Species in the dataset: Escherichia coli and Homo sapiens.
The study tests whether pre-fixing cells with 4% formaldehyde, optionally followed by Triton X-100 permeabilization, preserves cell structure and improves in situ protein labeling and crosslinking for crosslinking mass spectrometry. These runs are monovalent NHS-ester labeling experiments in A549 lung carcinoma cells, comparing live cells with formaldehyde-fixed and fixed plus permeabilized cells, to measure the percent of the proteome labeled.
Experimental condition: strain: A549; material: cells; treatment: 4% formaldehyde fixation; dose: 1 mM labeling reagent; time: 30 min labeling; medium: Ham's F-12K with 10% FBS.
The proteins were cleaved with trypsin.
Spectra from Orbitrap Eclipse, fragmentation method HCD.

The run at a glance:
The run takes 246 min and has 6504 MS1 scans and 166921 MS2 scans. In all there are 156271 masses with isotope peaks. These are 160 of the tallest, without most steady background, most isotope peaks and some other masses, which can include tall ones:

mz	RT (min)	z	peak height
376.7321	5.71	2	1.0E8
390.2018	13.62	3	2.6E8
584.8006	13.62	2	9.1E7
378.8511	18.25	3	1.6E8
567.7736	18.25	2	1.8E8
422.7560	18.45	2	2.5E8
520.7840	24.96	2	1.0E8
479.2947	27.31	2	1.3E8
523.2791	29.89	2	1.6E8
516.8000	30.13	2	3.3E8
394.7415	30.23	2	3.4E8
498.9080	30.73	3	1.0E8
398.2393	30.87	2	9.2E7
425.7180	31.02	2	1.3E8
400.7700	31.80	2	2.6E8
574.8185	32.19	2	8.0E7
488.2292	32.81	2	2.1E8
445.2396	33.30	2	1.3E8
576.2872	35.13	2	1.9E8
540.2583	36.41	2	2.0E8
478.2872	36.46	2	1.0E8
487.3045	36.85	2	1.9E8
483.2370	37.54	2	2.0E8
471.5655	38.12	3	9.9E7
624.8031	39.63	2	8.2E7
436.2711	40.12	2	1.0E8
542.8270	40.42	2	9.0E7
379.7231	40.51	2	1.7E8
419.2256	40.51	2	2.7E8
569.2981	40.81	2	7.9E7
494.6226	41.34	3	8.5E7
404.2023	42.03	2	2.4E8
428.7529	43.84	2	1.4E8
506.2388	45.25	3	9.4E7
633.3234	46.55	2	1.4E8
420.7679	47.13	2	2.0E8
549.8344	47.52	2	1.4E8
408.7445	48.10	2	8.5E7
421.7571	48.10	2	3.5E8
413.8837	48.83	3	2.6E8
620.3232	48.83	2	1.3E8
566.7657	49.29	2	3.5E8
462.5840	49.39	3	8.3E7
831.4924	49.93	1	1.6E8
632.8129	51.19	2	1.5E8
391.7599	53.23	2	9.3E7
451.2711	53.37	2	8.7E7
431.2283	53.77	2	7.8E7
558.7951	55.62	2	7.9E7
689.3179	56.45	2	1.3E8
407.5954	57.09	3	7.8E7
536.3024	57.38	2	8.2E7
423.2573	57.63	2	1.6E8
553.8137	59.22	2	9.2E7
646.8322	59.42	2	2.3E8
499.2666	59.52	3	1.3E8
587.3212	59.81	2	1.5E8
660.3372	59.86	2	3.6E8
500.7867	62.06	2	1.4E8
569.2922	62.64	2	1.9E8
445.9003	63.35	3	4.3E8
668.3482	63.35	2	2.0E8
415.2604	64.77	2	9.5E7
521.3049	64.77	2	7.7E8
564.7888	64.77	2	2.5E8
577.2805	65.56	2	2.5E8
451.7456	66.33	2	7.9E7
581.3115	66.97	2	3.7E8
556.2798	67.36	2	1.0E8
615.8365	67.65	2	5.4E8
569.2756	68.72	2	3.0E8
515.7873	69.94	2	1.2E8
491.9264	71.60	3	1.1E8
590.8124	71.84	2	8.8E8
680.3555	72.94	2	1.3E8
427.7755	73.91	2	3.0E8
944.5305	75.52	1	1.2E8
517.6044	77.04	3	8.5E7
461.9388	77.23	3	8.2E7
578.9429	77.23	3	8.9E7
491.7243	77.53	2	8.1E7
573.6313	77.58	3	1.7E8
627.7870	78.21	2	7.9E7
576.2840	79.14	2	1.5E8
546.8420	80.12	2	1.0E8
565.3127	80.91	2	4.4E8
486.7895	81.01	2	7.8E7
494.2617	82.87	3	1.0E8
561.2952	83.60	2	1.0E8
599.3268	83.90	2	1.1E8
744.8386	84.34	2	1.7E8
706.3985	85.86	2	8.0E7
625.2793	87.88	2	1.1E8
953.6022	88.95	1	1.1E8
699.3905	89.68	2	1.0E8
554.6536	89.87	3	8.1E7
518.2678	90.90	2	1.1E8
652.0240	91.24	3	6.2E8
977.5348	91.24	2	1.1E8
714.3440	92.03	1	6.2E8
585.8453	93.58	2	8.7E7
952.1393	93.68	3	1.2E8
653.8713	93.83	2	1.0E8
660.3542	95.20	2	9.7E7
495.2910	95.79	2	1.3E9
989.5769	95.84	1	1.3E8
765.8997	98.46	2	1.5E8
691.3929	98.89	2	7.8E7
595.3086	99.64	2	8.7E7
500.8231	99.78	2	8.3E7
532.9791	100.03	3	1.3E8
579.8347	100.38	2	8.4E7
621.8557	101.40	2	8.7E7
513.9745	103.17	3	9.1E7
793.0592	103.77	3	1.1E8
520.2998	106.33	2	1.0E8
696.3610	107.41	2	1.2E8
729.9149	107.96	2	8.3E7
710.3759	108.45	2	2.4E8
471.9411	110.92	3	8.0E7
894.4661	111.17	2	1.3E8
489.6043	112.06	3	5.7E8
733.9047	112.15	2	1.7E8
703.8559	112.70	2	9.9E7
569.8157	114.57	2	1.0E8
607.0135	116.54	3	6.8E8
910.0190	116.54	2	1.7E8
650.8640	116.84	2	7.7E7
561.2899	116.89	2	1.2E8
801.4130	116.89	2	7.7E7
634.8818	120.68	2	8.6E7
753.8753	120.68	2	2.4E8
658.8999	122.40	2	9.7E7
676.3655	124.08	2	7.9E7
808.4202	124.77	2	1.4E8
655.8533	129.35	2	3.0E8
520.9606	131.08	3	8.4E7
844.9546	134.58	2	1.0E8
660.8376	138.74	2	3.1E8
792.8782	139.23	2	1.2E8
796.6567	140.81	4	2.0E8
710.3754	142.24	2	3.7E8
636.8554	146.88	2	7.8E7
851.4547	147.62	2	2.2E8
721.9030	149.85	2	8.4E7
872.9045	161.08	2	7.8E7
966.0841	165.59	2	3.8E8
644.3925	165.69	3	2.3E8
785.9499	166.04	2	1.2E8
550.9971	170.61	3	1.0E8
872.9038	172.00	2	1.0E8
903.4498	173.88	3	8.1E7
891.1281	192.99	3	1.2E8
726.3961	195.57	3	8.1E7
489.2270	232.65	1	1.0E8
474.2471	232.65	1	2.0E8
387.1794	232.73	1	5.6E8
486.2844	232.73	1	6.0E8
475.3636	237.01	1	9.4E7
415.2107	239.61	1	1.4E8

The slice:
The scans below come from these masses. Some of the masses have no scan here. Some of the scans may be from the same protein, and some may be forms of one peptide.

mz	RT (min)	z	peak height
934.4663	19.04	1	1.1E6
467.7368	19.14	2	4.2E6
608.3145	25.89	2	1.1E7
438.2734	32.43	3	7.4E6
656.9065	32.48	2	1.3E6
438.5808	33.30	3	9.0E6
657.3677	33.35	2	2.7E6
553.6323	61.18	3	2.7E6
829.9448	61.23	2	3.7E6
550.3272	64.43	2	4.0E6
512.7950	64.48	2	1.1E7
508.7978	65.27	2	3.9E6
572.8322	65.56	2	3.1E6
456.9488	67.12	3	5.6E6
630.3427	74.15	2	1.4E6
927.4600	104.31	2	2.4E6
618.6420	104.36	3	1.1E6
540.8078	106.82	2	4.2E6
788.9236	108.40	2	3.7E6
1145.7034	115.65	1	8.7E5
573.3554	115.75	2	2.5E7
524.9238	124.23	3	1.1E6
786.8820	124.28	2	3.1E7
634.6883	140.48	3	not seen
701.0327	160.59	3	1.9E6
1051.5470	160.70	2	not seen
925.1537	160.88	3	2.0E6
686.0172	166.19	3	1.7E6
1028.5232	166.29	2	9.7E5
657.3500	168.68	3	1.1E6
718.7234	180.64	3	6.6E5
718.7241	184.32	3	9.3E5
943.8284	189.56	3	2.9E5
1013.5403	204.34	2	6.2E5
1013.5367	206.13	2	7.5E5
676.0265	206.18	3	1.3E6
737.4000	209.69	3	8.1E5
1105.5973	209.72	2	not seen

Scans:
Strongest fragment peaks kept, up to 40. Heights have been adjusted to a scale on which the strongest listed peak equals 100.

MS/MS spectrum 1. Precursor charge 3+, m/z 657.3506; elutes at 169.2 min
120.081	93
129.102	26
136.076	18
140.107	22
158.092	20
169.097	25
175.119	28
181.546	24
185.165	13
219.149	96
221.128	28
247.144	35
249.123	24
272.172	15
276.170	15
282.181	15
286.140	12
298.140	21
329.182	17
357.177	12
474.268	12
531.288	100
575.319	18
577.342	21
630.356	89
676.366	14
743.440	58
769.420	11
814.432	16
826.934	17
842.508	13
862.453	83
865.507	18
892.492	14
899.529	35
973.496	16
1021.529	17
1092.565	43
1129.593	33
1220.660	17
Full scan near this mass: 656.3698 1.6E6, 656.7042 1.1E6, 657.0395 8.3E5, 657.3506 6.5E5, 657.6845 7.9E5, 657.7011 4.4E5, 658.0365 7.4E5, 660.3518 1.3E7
Peptide candidates:
  FVADGIFKAELNEFLTR (0.99)
Protein: Small ribosomal subunit protein uS3 (RPS3, P23396)
Peak labels:
219.149 a2
120.081 F immonium
862.453 y15^2+
1092.565 y9
247.144 b2
175.119 y1
158.092 y1-NH3
1220.660 y10
826.934 y14^2+
1021.529 y8
329.182 int(KAE)
276.170 y2
892.492 y7
357.177 int(ELN)
286.140 int(VAD)
769.420 y13^2+

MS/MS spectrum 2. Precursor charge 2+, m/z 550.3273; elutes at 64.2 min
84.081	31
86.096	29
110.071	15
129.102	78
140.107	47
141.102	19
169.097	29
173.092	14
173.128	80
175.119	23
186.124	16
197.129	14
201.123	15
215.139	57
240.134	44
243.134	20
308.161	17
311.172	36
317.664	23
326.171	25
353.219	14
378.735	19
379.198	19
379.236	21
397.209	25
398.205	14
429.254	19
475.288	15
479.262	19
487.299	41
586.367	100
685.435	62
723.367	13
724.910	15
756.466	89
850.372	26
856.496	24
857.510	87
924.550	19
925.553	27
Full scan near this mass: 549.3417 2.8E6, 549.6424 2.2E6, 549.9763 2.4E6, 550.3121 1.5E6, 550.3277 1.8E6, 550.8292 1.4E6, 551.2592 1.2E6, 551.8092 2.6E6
Peptide candidates:
  ELTAVVQK[Propionyl]R (0.90)
Protein: Small ribosomal subunit protein uS3 (RPS3, P23396)
Peak labels:
586.367 y4
756.466 y6
685.435 y5
215.139 a2
487.299 y3
86.096 L/I immonium
326.171 b3-H2O
397.209 b4-H2O
175.119 y1
243.134 b2
173.092 int(TA)

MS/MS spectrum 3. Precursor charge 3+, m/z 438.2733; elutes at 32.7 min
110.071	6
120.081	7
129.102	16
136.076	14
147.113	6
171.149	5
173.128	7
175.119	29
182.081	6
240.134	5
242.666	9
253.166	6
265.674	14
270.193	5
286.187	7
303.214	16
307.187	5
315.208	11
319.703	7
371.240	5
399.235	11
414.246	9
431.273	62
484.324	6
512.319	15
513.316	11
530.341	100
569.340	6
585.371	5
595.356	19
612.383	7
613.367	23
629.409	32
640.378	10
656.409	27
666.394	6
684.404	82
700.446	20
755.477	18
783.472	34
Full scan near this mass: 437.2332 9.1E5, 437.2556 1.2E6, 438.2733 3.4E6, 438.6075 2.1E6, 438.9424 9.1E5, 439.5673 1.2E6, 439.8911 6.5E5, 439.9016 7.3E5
Peptide candidates:
  IRELTAVVQKR (0.99)
Protein: Small ribosomal subunit protein uS3 (RPS3, P23396)
Peak labels:
530.341 y4
684.404 b6
431.273 y3
783.472 b7
629.409 y5
175.119 y1
656.409 a6
613.367 b5
700.446 y6
595.356 b5-H2O
755.477 a7
303.214 y2
512.319 b4
265.674 y4^2+
399.235 b3
315.208 y5^2+
513.316 y4-NH3
414.246 y3-NH3
612.383 y5-NH3
286.187 y2-NH3
666.394 b6-H2O
253.166 b2-NH3
484.324 a4
270.193 b2
307.187 b5^2+
585.371 a5
371.240 a3

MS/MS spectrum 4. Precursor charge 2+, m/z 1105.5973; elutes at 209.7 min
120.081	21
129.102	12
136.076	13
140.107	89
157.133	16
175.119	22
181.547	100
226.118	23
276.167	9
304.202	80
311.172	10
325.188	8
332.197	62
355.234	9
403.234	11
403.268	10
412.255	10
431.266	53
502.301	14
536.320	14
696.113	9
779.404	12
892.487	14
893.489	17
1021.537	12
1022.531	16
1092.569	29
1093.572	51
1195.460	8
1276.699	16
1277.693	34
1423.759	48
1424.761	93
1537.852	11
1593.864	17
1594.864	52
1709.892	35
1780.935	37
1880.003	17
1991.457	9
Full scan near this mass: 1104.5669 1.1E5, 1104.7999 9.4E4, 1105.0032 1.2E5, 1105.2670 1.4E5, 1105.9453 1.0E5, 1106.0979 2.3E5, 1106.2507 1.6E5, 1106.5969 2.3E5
Relative to scan 1, this peptide measures about 240.15 Da heavier. The peaks in common include that scan's y1, y2, y7, y8 and y9.
Peptide candidates:
  K[Propionyl]FVADGIFK[Propionyl]AELNEFLTR (0.90)
Protein: Small ribosomal subunit protein uS3 (RPS3, P23396)
Peak labels:
304.202 a2
332.197 b2
431.266 b3
1423.759 y11
1092.569 y9
175.119 y1
120.081 F immonium
1593.864 y13
157.133 a1
1276.699 y10
536.320 y4
892.487 y7
502.301 b4
779.404 y6
1021.537 y8
403.234 int(FK[Propionyl]A)
403.268 a3
276.167 y2

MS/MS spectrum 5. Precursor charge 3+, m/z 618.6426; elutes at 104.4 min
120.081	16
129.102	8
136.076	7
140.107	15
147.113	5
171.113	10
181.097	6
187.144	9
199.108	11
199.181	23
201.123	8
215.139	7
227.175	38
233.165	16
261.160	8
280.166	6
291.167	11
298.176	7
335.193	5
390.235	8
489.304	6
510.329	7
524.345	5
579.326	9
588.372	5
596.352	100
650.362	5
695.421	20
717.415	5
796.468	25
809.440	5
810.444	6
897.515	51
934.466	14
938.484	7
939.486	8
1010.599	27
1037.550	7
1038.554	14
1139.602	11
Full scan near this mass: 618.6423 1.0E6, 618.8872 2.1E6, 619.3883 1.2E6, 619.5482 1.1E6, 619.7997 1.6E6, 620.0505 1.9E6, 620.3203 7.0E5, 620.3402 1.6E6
Peptide candidates:
  FIMESGAK[Propionyl]GC[Carbamidomethyl]EVVVSGK (0.70)
Protein: Small ribosomal subunit protein uS3 (RPS3, P23396), if the peptide is right
Peak labels:
233.165 a2
120.081 F immonium
934.466 y9
291.167 y3
390.235 y4
261.160 b2
129.102 y1-H2O
489.304 y5
147.113 y1
588.372 y6
717.415 y7

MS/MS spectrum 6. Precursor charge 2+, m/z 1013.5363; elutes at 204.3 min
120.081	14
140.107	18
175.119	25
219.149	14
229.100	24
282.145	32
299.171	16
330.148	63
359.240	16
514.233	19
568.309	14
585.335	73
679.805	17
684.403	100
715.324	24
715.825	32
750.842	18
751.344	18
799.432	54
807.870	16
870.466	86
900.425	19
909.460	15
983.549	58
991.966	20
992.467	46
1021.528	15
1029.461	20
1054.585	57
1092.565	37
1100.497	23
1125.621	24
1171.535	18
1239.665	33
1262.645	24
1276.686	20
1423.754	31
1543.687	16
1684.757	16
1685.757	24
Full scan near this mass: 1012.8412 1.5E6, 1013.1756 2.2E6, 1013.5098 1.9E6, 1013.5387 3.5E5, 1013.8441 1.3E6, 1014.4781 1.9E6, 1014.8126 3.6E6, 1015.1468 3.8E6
Peptide candidates:
  FVADGIFK[Propionyl]AELNEFLTR (0.40)
Protein: Small ribosomal subunit protein uS3 (RPS3, P23396), if the peptide is right
Peak labels:
1092.565 y9
1423.754 y11
175.119 y1
1276.686 y10
1021.528 y8
219.149 a2
120.081 F immonium

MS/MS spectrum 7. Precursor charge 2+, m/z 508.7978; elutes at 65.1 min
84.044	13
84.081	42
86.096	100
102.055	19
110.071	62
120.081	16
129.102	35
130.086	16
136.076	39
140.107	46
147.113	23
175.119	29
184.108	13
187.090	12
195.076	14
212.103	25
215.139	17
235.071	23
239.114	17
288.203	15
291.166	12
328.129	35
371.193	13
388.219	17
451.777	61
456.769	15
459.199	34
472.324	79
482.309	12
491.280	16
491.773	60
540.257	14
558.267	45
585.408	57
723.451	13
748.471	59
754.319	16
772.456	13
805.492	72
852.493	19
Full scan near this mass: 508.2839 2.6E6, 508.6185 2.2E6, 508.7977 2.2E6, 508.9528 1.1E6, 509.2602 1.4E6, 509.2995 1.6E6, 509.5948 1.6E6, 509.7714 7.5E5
Peptide candidates:
  NPGYIK[Propionyl]LR (0.90)
Protein: Prohibitin-2 (PHB2, Q99623)
Peak labels:
86.096 L/I immonium
472.324 y3
805.492 y6
451.777 y7^2+
748.471 y5
585.408 y4
136.076 Y immonium
175.119 y1
212.103 b2
288.203 y2
195.076 b2-NH3
184.108 a2

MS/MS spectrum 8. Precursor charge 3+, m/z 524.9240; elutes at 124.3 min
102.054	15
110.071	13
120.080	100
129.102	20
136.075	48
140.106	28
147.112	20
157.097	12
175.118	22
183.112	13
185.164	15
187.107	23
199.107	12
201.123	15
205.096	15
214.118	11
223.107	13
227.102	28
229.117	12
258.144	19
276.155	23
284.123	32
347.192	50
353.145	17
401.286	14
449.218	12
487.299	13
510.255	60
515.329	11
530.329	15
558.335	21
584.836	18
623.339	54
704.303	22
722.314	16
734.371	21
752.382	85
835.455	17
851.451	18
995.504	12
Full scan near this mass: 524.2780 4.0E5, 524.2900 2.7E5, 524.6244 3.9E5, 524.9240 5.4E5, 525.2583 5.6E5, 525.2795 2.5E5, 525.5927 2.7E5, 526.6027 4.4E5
Peptide candidates:
  FGFPEGSVELYAEK (0.99)
Protein: Small ribosomal subunit protein uS3 (RPS3, P23396)
Peak labels:
120.080 F immonium
752.382 y6
510.255 y4
623.339 y5
347.192 y3
136.075 Y immonium
284.123 int(PEG)
227.102 int(PE)
187.107 int(SV)
276.155 y2
704.303 b7-H2O
734.371 y6-H2O
129.102 y1-H2O
147.112 y1
258.144 y2-H2O
851.451 y7
722.314 b7
102.054 E immonium
205.096 b2
201.123 int(VE-CO)
199.107 int(PE-CO)
229.117 int(VE)
449.218 b4
995.504 y9

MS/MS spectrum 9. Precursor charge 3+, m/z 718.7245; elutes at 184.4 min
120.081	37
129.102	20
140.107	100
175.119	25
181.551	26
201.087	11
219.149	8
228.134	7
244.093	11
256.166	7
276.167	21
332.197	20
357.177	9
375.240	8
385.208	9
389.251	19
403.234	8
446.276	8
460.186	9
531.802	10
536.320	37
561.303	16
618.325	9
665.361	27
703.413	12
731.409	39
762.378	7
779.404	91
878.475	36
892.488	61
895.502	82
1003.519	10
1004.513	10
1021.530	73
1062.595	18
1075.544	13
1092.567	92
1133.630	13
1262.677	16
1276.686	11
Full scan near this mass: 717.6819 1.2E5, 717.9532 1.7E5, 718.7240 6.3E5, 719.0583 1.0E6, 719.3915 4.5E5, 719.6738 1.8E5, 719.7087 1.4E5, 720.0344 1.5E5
Relative to scan 4, this peptide measures about 56.03 Da lighter. Shared peaks include that scan's y1, y4, y6, y7, y8, y9 and y10. Shifted by that mass: that scan's b2 to 276.167, b3 to 375.240, b4 to 446.276.
Peptide candidates:
  KFVADGIFK[Propionyl]AELNEFLTR (0.90)
Protein: Small ribosomal subunit protein uS3 (RPS3, P23396)
Peak labels:
1092.567 y9
779.404 y6
1021.530 y8
892.488 y7
731.409 b7
120.081 F immonium
536.320 y4
878.475 b8
665.361 y5
175.119 y1
276.167 b2
332.197 int(FK[Propionyl])
389.251 y3
1062.595 b9
1262.677 b11
561.303 b5
1075.544 y9-NH3
1133.630 b10
703.413 a7
201.087 int(AE)
244.093 int(NE)
1276.686 y10
1004.513 y8-NH3
531.802 b9^2+
1003.519 y8-H2O
385.208 int(K[Propionyl]AE)
618.325 b6
357.177 int(ELN)
403.234 int(FK[Propionyl]A)
375.240 b3
446.276 b4
256.166 int(K[Propionyl]A)
762.378 y6-NH3
228.134 int(LN)

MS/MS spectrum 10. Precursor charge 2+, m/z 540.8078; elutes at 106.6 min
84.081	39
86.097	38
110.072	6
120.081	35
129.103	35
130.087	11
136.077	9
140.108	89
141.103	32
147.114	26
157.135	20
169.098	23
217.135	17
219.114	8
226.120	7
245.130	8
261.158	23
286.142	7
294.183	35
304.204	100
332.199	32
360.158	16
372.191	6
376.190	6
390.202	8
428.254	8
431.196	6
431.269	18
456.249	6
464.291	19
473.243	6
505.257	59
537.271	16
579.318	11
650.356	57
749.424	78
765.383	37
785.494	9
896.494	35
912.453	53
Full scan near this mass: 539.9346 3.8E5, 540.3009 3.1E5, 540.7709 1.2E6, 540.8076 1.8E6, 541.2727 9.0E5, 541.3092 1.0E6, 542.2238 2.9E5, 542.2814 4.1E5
Compared with scan 4, this peptide measures about 1129.58 Da lighter. Shared peaks include that scan's b2 and b3. Moved by the same mass: that scan's y10 to 147.114 (y1 here), y11 to 294.183 (y2 here), y13 to 464.291 (y4 here).
Peptide candidates:
  K[Propionyl]FVADGIFK (0.90)
Protein: Small ribosomal subunit protein uS3 (RPS3, P23396)
Peak labels:
304.204 a2
749.424 y7
650.356 y6
84.081 K-NH3 immonium
86.097 L/I immonium
120.081 F immonium
896.494 y8
294.183 y2
129.103 y1-H2O
332.199 b2
147.114 y1
157.135 a1
464.291 y4
431.269 b3
130.087 y1-NH3
579.318 y5
286.142 int(VAD)

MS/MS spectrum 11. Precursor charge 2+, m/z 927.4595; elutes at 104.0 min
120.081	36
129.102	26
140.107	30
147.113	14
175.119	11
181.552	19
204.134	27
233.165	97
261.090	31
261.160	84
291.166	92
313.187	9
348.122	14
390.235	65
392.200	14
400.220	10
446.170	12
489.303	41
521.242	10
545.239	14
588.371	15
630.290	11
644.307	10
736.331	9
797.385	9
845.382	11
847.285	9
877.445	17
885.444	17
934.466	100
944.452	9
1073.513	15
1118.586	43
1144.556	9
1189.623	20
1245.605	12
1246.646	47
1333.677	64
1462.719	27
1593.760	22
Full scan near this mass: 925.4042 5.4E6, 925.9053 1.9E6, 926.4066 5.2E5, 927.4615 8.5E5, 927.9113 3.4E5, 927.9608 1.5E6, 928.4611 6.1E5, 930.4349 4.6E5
Peptide candidates:
  FIMESGAK[Propionyl]GC[Carbamidomethyl]EVVVSGK (0.90)
Protein: Small ribosomal subunit protein uS3 (RPS3, P23396)
Peak labels:
934.466 y9
233.165 a2
291.166 y3
261.160 b2
390.235 y4
1333.677 y13
1246.646 y12
1118.586 y10
489.303 y5
120.081 F immonium
261.090 int(ME)
1462.719 y14
204.134 y2
129.102 y1-H2O
1593.760 y15
1189.623 y11
877.445 y8
588.371 y6
348.122 int(MES)
392.200 b3
147.113 y1
446.170 int(GC[Carbamidomethyl]EV)
521.242 b4
400.220 int(SGAK[Propionyl])
797.385 y15^2+
736.331 b7
313.187 int(GAK[Propionyl])

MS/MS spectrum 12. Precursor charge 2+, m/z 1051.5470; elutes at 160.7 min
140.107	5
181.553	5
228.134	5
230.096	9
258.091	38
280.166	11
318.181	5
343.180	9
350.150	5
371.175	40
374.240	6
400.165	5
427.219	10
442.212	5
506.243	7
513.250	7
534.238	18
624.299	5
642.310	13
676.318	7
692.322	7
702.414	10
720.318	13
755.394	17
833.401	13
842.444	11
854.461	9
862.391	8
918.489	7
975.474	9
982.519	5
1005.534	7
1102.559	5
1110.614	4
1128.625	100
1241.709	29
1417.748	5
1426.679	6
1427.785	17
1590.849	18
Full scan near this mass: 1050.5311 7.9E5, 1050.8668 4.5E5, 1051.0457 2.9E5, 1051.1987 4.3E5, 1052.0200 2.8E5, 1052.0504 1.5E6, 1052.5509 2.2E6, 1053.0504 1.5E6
Peptide candidates:
  IVQAEGEAEAAK[Carbamidomethyl]MLGEALSK (0.20)
  NLKDLAHRIASGEEQTYR as its M+1 isotope (0.10)
  IVQAEGEAEAAKM[Carbamidomethyl]LGEALSK (0.10)
Protein: Prohibitin-2 (PHB2, Q99623), if the peptide is right
Peak labels, taking the likeliest candidate: no assignments

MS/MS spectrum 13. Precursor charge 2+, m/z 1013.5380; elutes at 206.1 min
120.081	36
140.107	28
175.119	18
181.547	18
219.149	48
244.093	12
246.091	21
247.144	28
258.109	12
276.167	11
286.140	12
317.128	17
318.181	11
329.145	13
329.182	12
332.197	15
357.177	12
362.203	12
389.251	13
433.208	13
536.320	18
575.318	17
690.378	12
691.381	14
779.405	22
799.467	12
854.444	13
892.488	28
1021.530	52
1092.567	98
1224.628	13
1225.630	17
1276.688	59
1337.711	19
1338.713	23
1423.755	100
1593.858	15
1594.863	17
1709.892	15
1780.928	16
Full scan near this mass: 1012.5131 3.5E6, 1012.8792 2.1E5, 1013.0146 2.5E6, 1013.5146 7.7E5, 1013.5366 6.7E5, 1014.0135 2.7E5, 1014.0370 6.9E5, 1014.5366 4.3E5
Compared with scan 1, this peptide measures about 56.03 Da heavier. Recurring here: that scan's b2, y1, y2, y7, y8 and y9. Moved by the same mass: that scan's y10 to 1276.688.
Peptide candidates:
  FVADGIFK[Propionyl]AELNEFLTR (0.90)
Protein: Small ribosomal subunit protein uS3 (RPS3, P23396)
Peak labels:
1423.755 y11
1092.567 y9
1276.688 y10
1021.530 y8
219.149 a2
120.081 F immonium
247.144 b2
892.488 y7
779.405 y6
175.119 y1
536.320 y4
1594.863 y13 iso1
332.197 int(FK[Propionyl])
1593.858 y13
433.208 b4
389.251 y3
286.140 int(VAD)
357.177 int(ELN)
244.093 int(NE)
276.167 y2
318.181 b3

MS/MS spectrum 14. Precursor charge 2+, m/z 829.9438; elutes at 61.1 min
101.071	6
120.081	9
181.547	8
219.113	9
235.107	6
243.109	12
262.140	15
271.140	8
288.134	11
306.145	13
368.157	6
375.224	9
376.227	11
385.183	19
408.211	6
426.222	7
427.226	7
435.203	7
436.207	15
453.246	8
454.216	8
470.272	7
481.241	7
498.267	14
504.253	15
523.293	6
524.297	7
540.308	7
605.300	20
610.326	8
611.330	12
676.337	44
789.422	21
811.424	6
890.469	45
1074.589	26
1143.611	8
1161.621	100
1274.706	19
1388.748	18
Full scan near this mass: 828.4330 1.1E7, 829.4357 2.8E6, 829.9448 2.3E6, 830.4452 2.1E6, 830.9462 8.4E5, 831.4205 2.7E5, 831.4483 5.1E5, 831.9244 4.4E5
Peptide candidates:
  AAQNISK[Propionyl]TIATSQNR (0.90)
Protein: Prohibitin-2 (PHB2, Q99623)
Peak labels:
1161.621 y10
890.469 y8
676.337 y6
1074.589 y9
789.422 y7
605.300 y5
385.183 b4
1274.706 y11
1388.748 y12
504.253 y4
498.267 b5
243.109 int(QN)
271.140 b3
1143.611 y10-H2O
427.226 b8-NH3^2+
470.272 a5
481.241 b5-NH3
368.157 b4-NH3
101.071 Q immonium

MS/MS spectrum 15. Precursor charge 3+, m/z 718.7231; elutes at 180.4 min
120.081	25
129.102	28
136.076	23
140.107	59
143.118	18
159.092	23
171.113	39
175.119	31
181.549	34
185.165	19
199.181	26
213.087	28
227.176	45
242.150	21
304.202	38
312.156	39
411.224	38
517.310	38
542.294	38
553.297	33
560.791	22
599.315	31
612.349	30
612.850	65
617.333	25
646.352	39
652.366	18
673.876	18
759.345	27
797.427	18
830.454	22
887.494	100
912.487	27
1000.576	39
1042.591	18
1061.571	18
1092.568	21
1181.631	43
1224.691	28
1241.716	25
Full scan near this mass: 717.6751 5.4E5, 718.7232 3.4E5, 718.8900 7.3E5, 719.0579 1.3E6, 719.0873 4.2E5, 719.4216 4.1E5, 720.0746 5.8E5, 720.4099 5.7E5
Peptide candidates:
  K[Propionyl]FVADGIFKAELNEFLTR (0.20)
  KFVADGIFK[Propionyl]AELNEFLTR (0.10)
The site of the modification is ambiguous.
Protein: Small ribosomal subunit protein uS3 (RPS3, P23396), if the peptide is right
Peak labels, taking the likeliest candidate:
304.202 a2
175.119 y1
599.315 b5-H2O
617.333 b5
120.081 F immonium
1092.568 y9

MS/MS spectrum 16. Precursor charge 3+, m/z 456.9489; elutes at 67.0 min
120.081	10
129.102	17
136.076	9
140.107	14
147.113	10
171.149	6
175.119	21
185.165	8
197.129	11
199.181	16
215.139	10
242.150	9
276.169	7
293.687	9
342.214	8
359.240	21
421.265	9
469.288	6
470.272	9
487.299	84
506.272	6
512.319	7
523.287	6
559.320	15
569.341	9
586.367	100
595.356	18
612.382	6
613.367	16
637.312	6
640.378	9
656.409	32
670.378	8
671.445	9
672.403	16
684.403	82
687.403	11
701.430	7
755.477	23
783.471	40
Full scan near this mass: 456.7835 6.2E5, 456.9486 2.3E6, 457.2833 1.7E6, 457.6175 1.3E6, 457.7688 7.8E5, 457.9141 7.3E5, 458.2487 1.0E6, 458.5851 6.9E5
Relative to scan 3, this peptide measures about 56.03 Da heavier. Shared peaks include scan 3's b4, b5, b6, b7 and y1. Moved by the same mass, divided by the ion's charge: scan 3's y2 to 359.240, y3 to 487.299, y4 to 586.367, y4^2+ to 293.687.
Peptide candidates:
  IRELTAVVQK[Propionyl]R (0.90)
Protein: Small ribosomal subunit protein uS3 (RPS3, P23396)
Peak labels:
586.367 y4
487.299 y3
684.403 b6
783.471 b7
656.409 a6
755.477 a7
359.240 y2
175.119 y1
595.356 b5-H2O
613.367 b5
197.129 int(LT-H2O)
215.139 int(LT)
470.272 y3-NH3
293.687 y4^2+
569.341 y4-NH3
342.214 y2-NH3
512.319 b4
469.288 y3-H2O

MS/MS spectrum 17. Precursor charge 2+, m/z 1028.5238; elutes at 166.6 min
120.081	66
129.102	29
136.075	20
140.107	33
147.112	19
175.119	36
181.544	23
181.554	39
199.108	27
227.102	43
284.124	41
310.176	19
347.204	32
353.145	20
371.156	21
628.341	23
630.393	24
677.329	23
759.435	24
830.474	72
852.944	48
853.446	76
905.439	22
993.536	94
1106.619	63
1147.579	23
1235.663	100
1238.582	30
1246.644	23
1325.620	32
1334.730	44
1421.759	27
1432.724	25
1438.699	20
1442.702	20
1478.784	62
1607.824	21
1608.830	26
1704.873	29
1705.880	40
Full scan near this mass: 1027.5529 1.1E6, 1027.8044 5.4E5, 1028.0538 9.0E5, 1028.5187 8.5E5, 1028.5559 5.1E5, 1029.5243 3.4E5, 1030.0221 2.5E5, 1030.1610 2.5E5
Against scan 8, this peptide measures about 483.28 Da heavier. Shifted by that mass: that scan's y1 to 630.393 (y5 here), y2 to 759.435 (y6 here), y3 to 830.474 (y7 here), y4 to 993.536 (y8 here), y5 to 1106.619 (y9 here).
Peptide candidates:
  FGFPEGSVELYAEK[Propionyl]VATR (0.90)
Protein: Small ribosomal subunit protein uS3 (RPS3, P23396)
Peak labels:
1235.663 y10
993.536 y8
853.446 y15^2+ iso1
830.474 y7
120.081 F immonium
1106.619 y9
1478.784 y13
852.944 y15^2+
1334.730 y11
227.102 int(PE)
284.124 int(PEG)
1705.880 y15 iso1
175.119 y1
347.204 y3
1704.873 y15
199.108 int(PE-CO)
1421.759 y12
1608.830 y14 iso1
630.393 y5
759.435 y6
371.156 int(PEGS)
1607.824 y14
136.075 Y immonium

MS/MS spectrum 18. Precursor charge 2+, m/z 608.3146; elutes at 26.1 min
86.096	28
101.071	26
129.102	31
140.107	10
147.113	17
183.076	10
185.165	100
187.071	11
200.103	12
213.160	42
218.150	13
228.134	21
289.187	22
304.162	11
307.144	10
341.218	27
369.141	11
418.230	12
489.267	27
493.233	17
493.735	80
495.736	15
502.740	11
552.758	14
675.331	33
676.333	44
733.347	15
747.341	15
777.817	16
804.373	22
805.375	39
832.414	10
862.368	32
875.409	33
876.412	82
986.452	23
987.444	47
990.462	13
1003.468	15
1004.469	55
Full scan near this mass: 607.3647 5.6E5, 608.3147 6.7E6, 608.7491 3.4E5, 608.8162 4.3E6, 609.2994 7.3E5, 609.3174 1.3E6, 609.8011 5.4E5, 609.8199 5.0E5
Peptide candidates:
  IVQAEGEAEAAK (0.99)
Protein: Prohibitin-2 (PHB2, Q99623)
Peak labels:
185.165 a2
213.160 b2
675.331 y7
875.409 y9
129.102 y1-H2O
86.096 L/I immonium
489.267 y5
341.218 b3
101.071 Q immonium
986.452 y10-NH3
289.187 y3
804.373 y8
228.134 int(VQ)
147.113 y1
493.233 y10-H2O^2+
1003.468 y10
218.150 y2
418.230 y4
200.103 int(QA)
187.071 int(EG)

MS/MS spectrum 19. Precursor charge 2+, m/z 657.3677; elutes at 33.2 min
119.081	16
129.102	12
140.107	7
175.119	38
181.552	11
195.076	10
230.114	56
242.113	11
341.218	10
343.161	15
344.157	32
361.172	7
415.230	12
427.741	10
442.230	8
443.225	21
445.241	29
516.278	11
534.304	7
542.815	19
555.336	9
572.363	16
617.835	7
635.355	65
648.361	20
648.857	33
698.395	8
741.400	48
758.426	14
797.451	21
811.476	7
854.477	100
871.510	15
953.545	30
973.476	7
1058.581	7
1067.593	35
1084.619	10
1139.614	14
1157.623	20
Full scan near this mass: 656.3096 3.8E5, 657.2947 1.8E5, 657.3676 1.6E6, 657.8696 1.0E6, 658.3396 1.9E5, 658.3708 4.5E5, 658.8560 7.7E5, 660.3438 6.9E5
Peptide candidates:
  TQNVLGEK[Propionyl]GRR (0.90)
Protein: Small ribosomal subunit protein uS3 (RPS3, P23396)
Peak labels:
854.477 y7-NH3
230.114 b2
741.400 y6-NH3
175.119 y1
1067.593 y9-NH3
648.857 precursor-NH3^2+
344.157 b3
953.545 y8-NH3
443.225 b4
648.361 precursor-H2O^2+
542.815 y9^2+
572.363 y4
871.510 y7
1139.614 b10
758.426 y6
415.230 a4
1084.619 y9
427.741 y7-NH3^2+
555.336 y4-NH3
534.304 y9-NH3^2+

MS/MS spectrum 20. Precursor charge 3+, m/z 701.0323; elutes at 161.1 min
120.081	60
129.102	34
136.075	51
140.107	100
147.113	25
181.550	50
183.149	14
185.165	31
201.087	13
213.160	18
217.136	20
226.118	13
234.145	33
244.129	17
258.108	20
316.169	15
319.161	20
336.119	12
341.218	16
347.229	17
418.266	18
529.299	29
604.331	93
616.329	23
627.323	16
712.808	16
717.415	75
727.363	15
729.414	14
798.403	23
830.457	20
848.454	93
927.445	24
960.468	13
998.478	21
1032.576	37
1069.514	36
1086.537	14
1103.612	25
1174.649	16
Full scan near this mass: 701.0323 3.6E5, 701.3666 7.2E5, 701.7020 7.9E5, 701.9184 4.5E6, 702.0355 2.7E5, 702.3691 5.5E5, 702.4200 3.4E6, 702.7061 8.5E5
Relative to scan 18, the neutral mass is about 885.46 Da heavier. Shared peaks include scan 18's b2, b3 and y1. Shifted by that mass: that scan's y2 to 1103.612 (y10 here), y3 to 1174.649 (y11 here).
Peptide candidates:
  IVQAEGEAEAAK[Propionyl]MLGEALSK (0.90)
Protein: Prohibitin-2 (PHB2, Q99623)
Peak labels:
604.331 y6
848.454 y8
717.415 y7
1032.576 y9
1069.514 b11
129.102 y1-H2O
234.145 y2
185.165 a2
529.299 y5-H2O
1103.612 y10
147.113 y1
927.445 b9
798.403 b8
998.478 b10
258.108 int(AEG)
418.266 y4
213.160 b2
347.229 y3
627.323 b12^2+
1174.649 y11
341.218 b3
727.363 b7
316.169 int(K[Propionyl]M)
201.087 int(AE)

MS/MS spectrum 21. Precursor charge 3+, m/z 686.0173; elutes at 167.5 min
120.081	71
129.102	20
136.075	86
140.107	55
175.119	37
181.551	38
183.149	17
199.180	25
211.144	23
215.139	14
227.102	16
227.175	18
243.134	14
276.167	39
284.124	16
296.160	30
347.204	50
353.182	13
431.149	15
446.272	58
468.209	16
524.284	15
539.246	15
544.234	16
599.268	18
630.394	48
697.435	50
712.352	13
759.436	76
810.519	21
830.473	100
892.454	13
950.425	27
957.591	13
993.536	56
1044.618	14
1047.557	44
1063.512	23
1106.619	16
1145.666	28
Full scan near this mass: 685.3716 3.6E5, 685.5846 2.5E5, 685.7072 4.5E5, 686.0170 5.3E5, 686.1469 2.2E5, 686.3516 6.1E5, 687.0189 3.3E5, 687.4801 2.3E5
The same neutral mass as scan 17, at another charge. Recurring here: that scan's y1, y3, y5, y6, y7, y8 and y9.
Peptide candidates:
  FGFPEGSVELYAEK[Propionyl]VATR (0.90)
Protein: Small ribosomal subunit protein uS3 (RPS3, P23396)
Peak labels:
830.473 y7
136.075 Y immonium
759.436 y6
120.081 F immonium
446.272 y4
993.536 y8
347.204 y3
630.394 y5
276.167 y2
175.119 y1
950.425 b9
1063.512 b10
599.268 int(PEGSVE)
284.124 int(PEG)
227.102 int(PE)
1106.619 y9
243.134 int(EL)
215.139 int(EL-CO)

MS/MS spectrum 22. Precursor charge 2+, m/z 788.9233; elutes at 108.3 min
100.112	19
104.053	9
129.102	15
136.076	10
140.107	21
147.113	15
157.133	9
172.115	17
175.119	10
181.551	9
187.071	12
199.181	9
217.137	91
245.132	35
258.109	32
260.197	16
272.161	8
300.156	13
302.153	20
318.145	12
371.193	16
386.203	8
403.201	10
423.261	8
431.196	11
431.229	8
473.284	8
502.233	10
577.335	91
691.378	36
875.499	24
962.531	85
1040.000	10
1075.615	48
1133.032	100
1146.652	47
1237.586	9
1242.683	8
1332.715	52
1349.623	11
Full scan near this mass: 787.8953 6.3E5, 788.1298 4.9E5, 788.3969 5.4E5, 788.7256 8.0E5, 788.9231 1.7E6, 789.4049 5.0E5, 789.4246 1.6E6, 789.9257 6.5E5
Peptide candidates:
  MLGEALSK[Propionyl]NPGYIK (0.90)
Protein: Prohibitin-2 (PHB2, Q99623)
Peak labels:
217.137 a2
577.335 y5
962.531 y8
1332.715 y12
1075.615 y9
1146.652 y10
691.378 y6
245.132 b2
258.109 int(GEA)
875.499 y7
302.153 b3
371.193 int(LGEA)
260.197 y2
147.113 y1
129.102 y1-H2O
300.156 int(LGE)
318.145 int(PGY)
187.071 int(GE)
431.196 b4
502.233 b5
403.201 a4
136.076 Y immonium
104.053 M immonium
431.229 int(PGYI)
423.261 y3
386.203 int(SK[Propionyl]N)
272.161 int(SK[Propionyl])

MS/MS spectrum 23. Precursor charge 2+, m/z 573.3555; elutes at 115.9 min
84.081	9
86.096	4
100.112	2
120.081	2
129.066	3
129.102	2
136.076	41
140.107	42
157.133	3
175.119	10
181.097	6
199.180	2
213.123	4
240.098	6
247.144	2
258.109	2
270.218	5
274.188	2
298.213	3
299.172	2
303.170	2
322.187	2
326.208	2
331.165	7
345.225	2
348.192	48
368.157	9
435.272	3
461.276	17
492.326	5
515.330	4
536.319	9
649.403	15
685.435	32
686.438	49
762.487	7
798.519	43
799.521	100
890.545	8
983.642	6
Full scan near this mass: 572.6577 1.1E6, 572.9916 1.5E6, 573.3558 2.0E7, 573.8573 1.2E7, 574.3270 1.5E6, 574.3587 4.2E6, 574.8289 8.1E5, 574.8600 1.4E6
Peptide candidates:
  YK[Propionyl]LLGGLAVR (0.90)
Protein: Small ribosomal subunit protein uS3 (RPS3, P23396)
Peak labels:
348.192 b2
798.519 y8
136.076 Y immonium
685.435 y7
461.276 b3
175.119 y1
331.165 b2-NH3
270.218 int(K[Propionyl]L-CO)
515.330 y5
86.096 L/I immonium
298.213 int(K[Propionyl]L)
345.225 y3
299.172 int(GGLA)
274.188 y2

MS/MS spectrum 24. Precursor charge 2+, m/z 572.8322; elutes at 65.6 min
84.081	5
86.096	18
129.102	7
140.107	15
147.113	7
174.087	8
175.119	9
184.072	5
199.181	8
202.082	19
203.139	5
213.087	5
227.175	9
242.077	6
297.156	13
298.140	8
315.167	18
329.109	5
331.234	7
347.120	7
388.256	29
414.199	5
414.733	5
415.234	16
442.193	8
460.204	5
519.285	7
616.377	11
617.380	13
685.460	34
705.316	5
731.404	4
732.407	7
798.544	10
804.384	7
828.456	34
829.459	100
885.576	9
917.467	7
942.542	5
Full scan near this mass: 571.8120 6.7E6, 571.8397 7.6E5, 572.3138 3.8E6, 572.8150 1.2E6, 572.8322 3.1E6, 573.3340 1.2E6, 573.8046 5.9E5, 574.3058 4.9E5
Peptide candidates:
  GSDSLIK[Propionyl]GK[Propionyl]K (0.85)
Protein: Prohibitin-2 (PHB2, Q99623)
Peak labels:
685.460 y5
388.256 y3
86.096 L/I immonium
798.544 y6
885.576 y7
442.193 b5-H2O
147.113 y1
347.120 b4
129.102 y1-H2O
331.234 y2
242.077 b3-H2O
84.081 K-NH3 immonium
460.204 b5
329.109 b4-H2O

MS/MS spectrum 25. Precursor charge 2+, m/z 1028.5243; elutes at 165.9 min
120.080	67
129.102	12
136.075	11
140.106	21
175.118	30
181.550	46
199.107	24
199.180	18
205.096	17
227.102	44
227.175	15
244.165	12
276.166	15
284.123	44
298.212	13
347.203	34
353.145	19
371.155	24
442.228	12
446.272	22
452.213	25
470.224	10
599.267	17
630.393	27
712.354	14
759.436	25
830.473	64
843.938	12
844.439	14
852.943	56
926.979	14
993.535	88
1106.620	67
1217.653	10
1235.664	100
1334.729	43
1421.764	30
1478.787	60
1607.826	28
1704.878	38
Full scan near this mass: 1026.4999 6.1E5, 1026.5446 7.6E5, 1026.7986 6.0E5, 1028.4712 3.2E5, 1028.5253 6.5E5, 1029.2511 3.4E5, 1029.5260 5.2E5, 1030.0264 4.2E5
Same precursor as scan 17. Recurring here: that scan's y9, y10, y11, y12, y13, y14, y15 and y15^2+.
Peptide candidates:
  FGFPEGSVELYAEK[Propionyl]VATR (0.90)
Protein: Small ribosomal subunit protein uS3 (RPS3, P23396)
Peak labels:
1235.664 y10
993.535 y8
1106.620 y9
120.080 F immonium
830.473 y7
1478.787 y13
852.943 y15^2+
227.102 int(PE)
284.123 int(PEG)
1334.729 y11
1704.878 y15
347.203 y3
175.118 y1
1421.764 y12
1607.826 y14
630.393 y5
759.436 y6
199.107 int(PE-CO)
371.155 int(PEGS)
446.272 y4
599.267 int(PEGSVE)
205.096 b2
276.166 y2
844.439 y15-H2O^2+ iso1
843.938 y15-H2O^2+
136.075 Y immonium
470.224 int(PEGSV)
1217.653 y10-H2O

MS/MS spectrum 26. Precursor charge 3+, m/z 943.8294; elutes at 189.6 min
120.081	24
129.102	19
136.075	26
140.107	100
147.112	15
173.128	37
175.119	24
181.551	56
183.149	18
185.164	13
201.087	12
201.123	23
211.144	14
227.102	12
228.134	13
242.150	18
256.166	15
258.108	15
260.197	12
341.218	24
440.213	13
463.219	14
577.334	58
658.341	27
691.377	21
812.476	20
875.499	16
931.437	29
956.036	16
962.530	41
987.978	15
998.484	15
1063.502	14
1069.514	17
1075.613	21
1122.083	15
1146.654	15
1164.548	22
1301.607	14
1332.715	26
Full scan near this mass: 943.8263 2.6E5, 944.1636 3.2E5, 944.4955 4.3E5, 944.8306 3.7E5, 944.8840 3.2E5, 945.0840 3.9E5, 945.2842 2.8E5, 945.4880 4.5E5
Peptide candidates:
  IVQAEGEAEAAK[Propionyl]MLGEALSK[Propionyl]NPGYIK (0.40)
Protein: Prohibitin-2 (PHB2, Q99623), if the peptide is right
Peak labels:
577.334 y5
962.530 y8
1332.715 y12
136.075 Y immonium
341.218 b3
691.377 y6
1075.613 y9
129.102 y1-H2O
1069.514 b11
875.499 y7
998.484 b10
1146.654 y10
258.108 int(AEG)
147.112 y1
185.164 a2
260.197 y2

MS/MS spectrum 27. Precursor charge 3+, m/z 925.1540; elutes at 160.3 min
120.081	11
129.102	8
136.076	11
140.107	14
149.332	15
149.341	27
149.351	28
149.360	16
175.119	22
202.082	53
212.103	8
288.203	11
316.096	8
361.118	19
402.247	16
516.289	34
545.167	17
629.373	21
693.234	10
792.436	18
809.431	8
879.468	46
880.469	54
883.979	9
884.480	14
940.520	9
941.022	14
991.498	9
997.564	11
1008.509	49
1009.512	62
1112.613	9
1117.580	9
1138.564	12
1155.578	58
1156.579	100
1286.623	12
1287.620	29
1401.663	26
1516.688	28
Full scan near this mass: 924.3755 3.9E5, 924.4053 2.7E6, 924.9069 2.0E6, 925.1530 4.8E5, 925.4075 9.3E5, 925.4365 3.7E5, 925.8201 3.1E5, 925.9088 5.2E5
Peptide candidates: no confident match

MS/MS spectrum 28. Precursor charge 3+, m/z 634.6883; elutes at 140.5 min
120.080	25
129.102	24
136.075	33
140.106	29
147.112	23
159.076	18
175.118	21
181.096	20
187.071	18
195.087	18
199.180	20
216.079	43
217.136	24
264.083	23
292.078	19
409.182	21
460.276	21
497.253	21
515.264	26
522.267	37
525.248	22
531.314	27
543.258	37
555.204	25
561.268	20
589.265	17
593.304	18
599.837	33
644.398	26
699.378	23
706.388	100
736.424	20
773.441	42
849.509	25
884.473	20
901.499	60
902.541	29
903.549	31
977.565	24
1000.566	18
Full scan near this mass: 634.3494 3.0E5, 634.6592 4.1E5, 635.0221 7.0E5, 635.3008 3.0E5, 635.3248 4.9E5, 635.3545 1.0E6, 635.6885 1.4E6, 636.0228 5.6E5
Peptide candidates: no reliable match

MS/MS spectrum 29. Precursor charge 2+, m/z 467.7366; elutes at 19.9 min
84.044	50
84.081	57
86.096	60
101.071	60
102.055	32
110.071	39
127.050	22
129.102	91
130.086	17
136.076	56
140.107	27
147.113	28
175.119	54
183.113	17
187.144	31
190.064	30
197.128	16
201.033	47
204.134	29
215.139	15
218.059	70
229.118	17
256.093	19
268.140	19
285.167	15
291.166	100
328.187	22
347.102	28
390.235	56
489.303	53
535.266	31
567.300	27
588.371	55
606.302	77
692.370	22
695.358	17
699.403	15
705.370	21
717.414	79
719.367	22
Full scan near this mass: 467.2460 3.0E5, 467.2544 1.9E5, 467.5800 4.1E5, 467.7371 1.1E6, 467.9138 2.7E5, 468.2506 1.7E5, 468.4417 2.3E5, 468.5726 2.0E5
Against scan 11, this peptide measures about 919.45 Da lighter. Recurring here: scan 11's y1, y2, y3, y4, y5 and y6.
Peptide candidates:
  GC[Carbamidomethyl]EVVVSGK (0.99)
Protein: Small ribosomal subunit protein uS3 (RPS3, P23396)
Peak labels:
291.166 y3
129.102 y1-H2O
717.414 y7
218.059 b2
84.081 K-NH3 immonium
390.235 y4
588.371 y6
489.303 y5
84.044 E-H2O immonium
102.055 E immonium
190.064 a2
204.134 y2
147.113 y1
347.102 b3
328.187 int(EVV)
130.086 y1-NH3
699.403 y7-H2O
Likely interfering peptide: QRPGQQVATC[Carbamidomethyl]VR/3 at m/z 467.25, with y1 175.119, b2 285.167, y4 535.266, b5 567.300, y5 606.302, b6 695.358, y6 705.370

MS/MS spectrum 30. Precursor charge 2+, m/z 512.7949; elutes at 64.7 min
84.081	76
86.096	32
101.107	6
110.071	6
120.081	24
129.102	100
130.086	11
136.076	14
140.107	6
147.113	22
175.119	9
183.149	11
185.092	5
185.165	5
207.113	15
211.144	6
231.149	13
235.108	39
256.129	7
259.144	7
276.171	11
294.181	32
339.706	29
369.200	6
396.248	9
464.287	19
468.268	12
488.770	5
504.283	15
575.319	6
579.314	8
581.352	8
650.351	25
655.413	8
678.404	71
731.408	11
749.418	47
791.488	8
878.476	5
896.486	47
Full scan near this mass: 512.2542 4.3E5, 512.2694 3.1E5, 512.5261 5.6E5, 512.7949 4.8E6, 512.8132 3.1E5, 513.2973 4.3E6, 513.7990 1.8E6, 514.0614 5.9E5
Relative to scan 10, the neutral mass is about 56.03 Da lighter. The peaks in common include that scan's y1, y2, y4, y5, y6, y7 and y8. Shifted by that mass: scan 10's b2 to 276.171.
Peptide candidates:
  KFVADGIFK (0.99)
Protein: Small ribosomal subunit protein uS3 (RPS3, P23396)
Peak labels:
129.102 y1-H2O
84.081 K-NH3 immonium
749.418 y7
896.486 y8
294.181 y2
86.096 L/I immonium
650.351 y6
120.081 F immonium
147.113 y1
464.287 y4
504.283 precursor-NH3^2+
276.171 b2
130.086 y1-NH3
731.408 b7
579.314 y5
259.144 b2-NH3
101.107 a1
878.476 b8

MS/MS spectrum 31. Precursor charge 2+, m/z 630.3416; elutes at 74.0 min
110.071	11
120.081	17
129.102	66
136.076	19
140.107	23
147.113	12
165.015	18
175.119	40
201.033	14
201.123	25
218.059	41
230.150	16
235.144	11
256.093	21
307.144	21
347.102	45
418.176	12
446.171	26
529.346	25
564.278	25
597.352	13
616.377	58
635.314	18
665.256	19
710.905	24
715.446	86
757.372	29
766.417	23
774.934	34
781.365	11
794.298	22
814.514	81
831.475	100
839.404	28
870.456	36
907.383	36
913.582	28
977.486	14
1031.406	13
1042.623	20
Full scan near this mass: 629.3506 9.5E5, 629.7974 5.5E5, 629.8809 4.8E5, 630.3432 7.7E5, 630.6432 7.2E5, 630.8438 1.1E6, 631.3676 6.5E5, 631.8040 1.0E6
Against scan 29, this peptide measures about 325.21 Da heavier. The peaks in common include that scan's b2 and b3. Moved by the same mass: scan 29's y2 to 529.346 (y4 here), y3 to 616.377 (y5 here), y4 to 715.446 (y6 here), y5 to 814.514 (y7 here), y6 to 913.582 (y8 here).
Peptide candidates:
  GC[Carbamidomethyl]EVVVSGK[Propionyl]LR (0.90)
Protein: Small ribosomal subunit protein uS3 (RPS3, P23396)
Peak labels:
715.446 y6
814.514 y7
616.377 y5
347.102 b3
218.059 b2
175.119 y1
913.582 y8
446.171 b4
529.346 y4
1042.623 y9
418.176 a4

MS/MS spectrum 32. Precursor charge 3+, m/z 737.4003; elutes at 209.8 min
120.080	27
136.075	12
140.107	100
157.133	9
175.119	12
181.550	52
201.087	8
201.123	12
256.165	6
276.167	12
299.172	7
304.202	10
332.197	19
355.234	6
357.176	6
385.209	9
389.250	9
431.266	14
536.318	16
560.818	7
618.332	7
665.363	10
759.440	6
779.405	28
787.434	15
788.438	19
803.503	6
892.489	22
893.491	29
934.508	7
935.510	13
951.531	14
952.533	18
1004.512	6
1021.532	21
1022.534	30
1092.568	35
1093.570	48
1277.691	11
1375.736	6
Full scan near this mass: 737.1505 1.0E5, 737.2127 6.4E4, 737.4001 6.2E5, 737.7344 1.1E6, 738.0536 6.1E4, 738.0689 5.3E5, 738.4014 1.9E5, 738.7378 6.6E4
The same neutral mass as scan 4, in a different charge state and at about the same time. The peaks in common include that scan's b3, y1, y2, y4, y6, y7, y8 and y9.
Peptide candidates:
  K[Propionyl]FVADGIFK[Propionyl]AELNEFLTR (0.80)
  [Propionyl]-KFVADGIFK[Propionyl]AELNEFLTR (0.10)
The site of the modification is ambiguous.
Protein: Small ribosomal subunit protein uS3 (RPS3, P23396)
Peak labels, taking the likeliest candidate:
1093.570 y9 iso1
1092.568 y9
779.405 y6
120.080 F immonium
892.489 y7
1021.532 y8
332.197 b2
536.318 y4
787.434 b7
431.266 b3
276.167 y2
175.119 y1
665.363 y5
304.202 a2
157.133 a1
389.250 y3
385.209 int(K[Propionyl]AE)
201.087 int(AE)
934.508 b8
759.440 a7
1004.512 y8-NH3
256.165 int(K[Propionyl]A)
357.176 int(ELN)

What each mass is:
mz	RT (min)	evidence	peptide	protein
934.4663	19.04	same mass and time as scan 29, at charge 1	GC[Carbamidomethyl]EVVVSGK	RPS3
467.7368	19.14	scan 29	GC[Carbamidomethyl]EVVVSGK	RPS3
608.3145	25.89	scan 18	IVQAEGEAEAAK	PHB2
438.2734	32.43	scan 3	IRELTAVVQKR	RPS3
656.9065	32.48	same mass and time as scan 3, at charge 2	IRELTAVVQKR	RPS3
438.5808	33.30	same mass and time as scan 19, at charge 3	TQNVLGEK[Propionyl]GRR	RPS3
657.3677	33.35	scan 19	TQNVLGEK[Propionyl]GRR	RPS3
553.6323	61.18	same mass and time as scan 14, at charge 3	AAQNISK[Propionyl]TIATSQNR	PHB2
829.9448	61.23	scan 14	AAQNISK[Propionyl]TIATSQNR	PHB2
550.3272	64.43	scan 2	ELTAVVQK[Propionyl]R	RPS3
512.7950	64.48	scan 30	KFVADGIFK	RPS3
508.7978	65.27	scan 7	NPGYIK[Propionyl]LR	PHB2
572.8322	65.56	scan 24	GSDSLIK[Propionyl]GK[Propionyl]K	PHB2
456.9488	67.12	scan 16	IRELTAVVQK[Propionyl]R	RPS3
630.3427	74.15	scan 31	GC[Carbamidomethyl]EVVVSGK[Propionyl]LR	RPS3
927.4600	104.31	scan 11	FIMESGAK[Propionyl]GC[Carbamidomethyl]EVVVSGK	RPS3
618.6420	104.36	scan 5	FIMESGAK[Propionyl]GC[Carbamidomethyl]EVVVSGK (uncertain)	RPS3, if the peptide is right
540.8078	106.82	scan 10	K[Propionyl]FVADGIFK	RPS3
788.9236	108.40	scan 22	MLGEALSK[Propionyl]NPGYIK	PHB2
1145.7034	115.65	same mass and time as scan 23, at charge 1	YK[Propionyl]LLGGLAVR	RPS3
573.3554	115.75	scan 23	YK[Propionyl]LLGGLAVR	RPS3
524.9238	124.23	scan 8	FGFPEGSVELYAEK	RPS3
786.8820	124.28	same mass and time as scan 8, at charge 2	FGFPEGSVELYAEK	RPS3
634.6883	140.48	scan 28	unlabelled	-
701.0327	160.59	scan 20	IVQAEGEAEAAK[Propionyl]MLGEALSK	PHB2
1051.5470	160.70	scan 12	IVQAEGEAEAAK[Carbamidomethyl]MLGEALSK (only a guess)	PHB2, if the peptide is right
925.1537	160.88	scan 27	unlabelled	-
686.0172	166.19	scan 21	FGFPEGSVELYAEK[Propionyl]VATR	RPS3
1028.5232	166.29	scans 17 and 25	FGFPEGSVELYAEK[Propionyl]VATR	RPS3
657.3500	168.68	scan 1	FVADGIFKAELNEFLTR	RPS3
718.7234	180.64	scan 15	K[Propionyl]FVADGIFKAELNEFLTR (only a guess)	RPS3, if the peptide is right
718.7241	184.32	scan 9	KFVADGIFK[Propionyl]AELNEFLTR	RPS3
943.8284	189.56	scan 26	IVQAEGEAEAAK[Propionyl]MLGEALSK[Propionyl]NPGYIK (only a guess)	PHB2, if the peptide is right
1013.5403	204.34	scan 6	FVADGIFK[Propionyl]AELNEFLTR (only a guess)	RPS3, if the peptide is right
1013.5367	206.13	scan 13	FVADGIFK[Propionyl]AELNEFLTR	RPS3
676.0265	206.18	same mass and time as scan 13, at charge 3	FVADGIFK[Propionyl]AELNEFLTR	RPS3
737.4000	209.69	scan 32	K[Propionyl]FVADGIFK[Propionyl]AELNEFLTR (site uncertain)	RPS3
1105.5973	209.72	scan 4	K[Propionyl]FVADGIFK[Propionyl]AELNEFLTR	RPS3

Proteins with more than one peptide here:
- Scans 1, 2, 3, 4, 8, 9, 10, 11, 13, 16, 17, 19, 21, 23, 25, 29, 30, 31 and 32: 12 peptides of Small ribosomal subunit protein uS3 (RPS3, P23396). These scans cover residues 10-27, 55-94, 107-116 and 125-143 of its 243 residues. Scans 5, 6 and 15 may belong here too.
- Scans 7, 14, 18, 20, 22 and 24: 6 peptides of Prohibitin-2 (PHB2, Q99623). These scans cover residues 225-252, 256-270 and 290-299 of its 299 residues. Scans 12 and 26 may belong here too.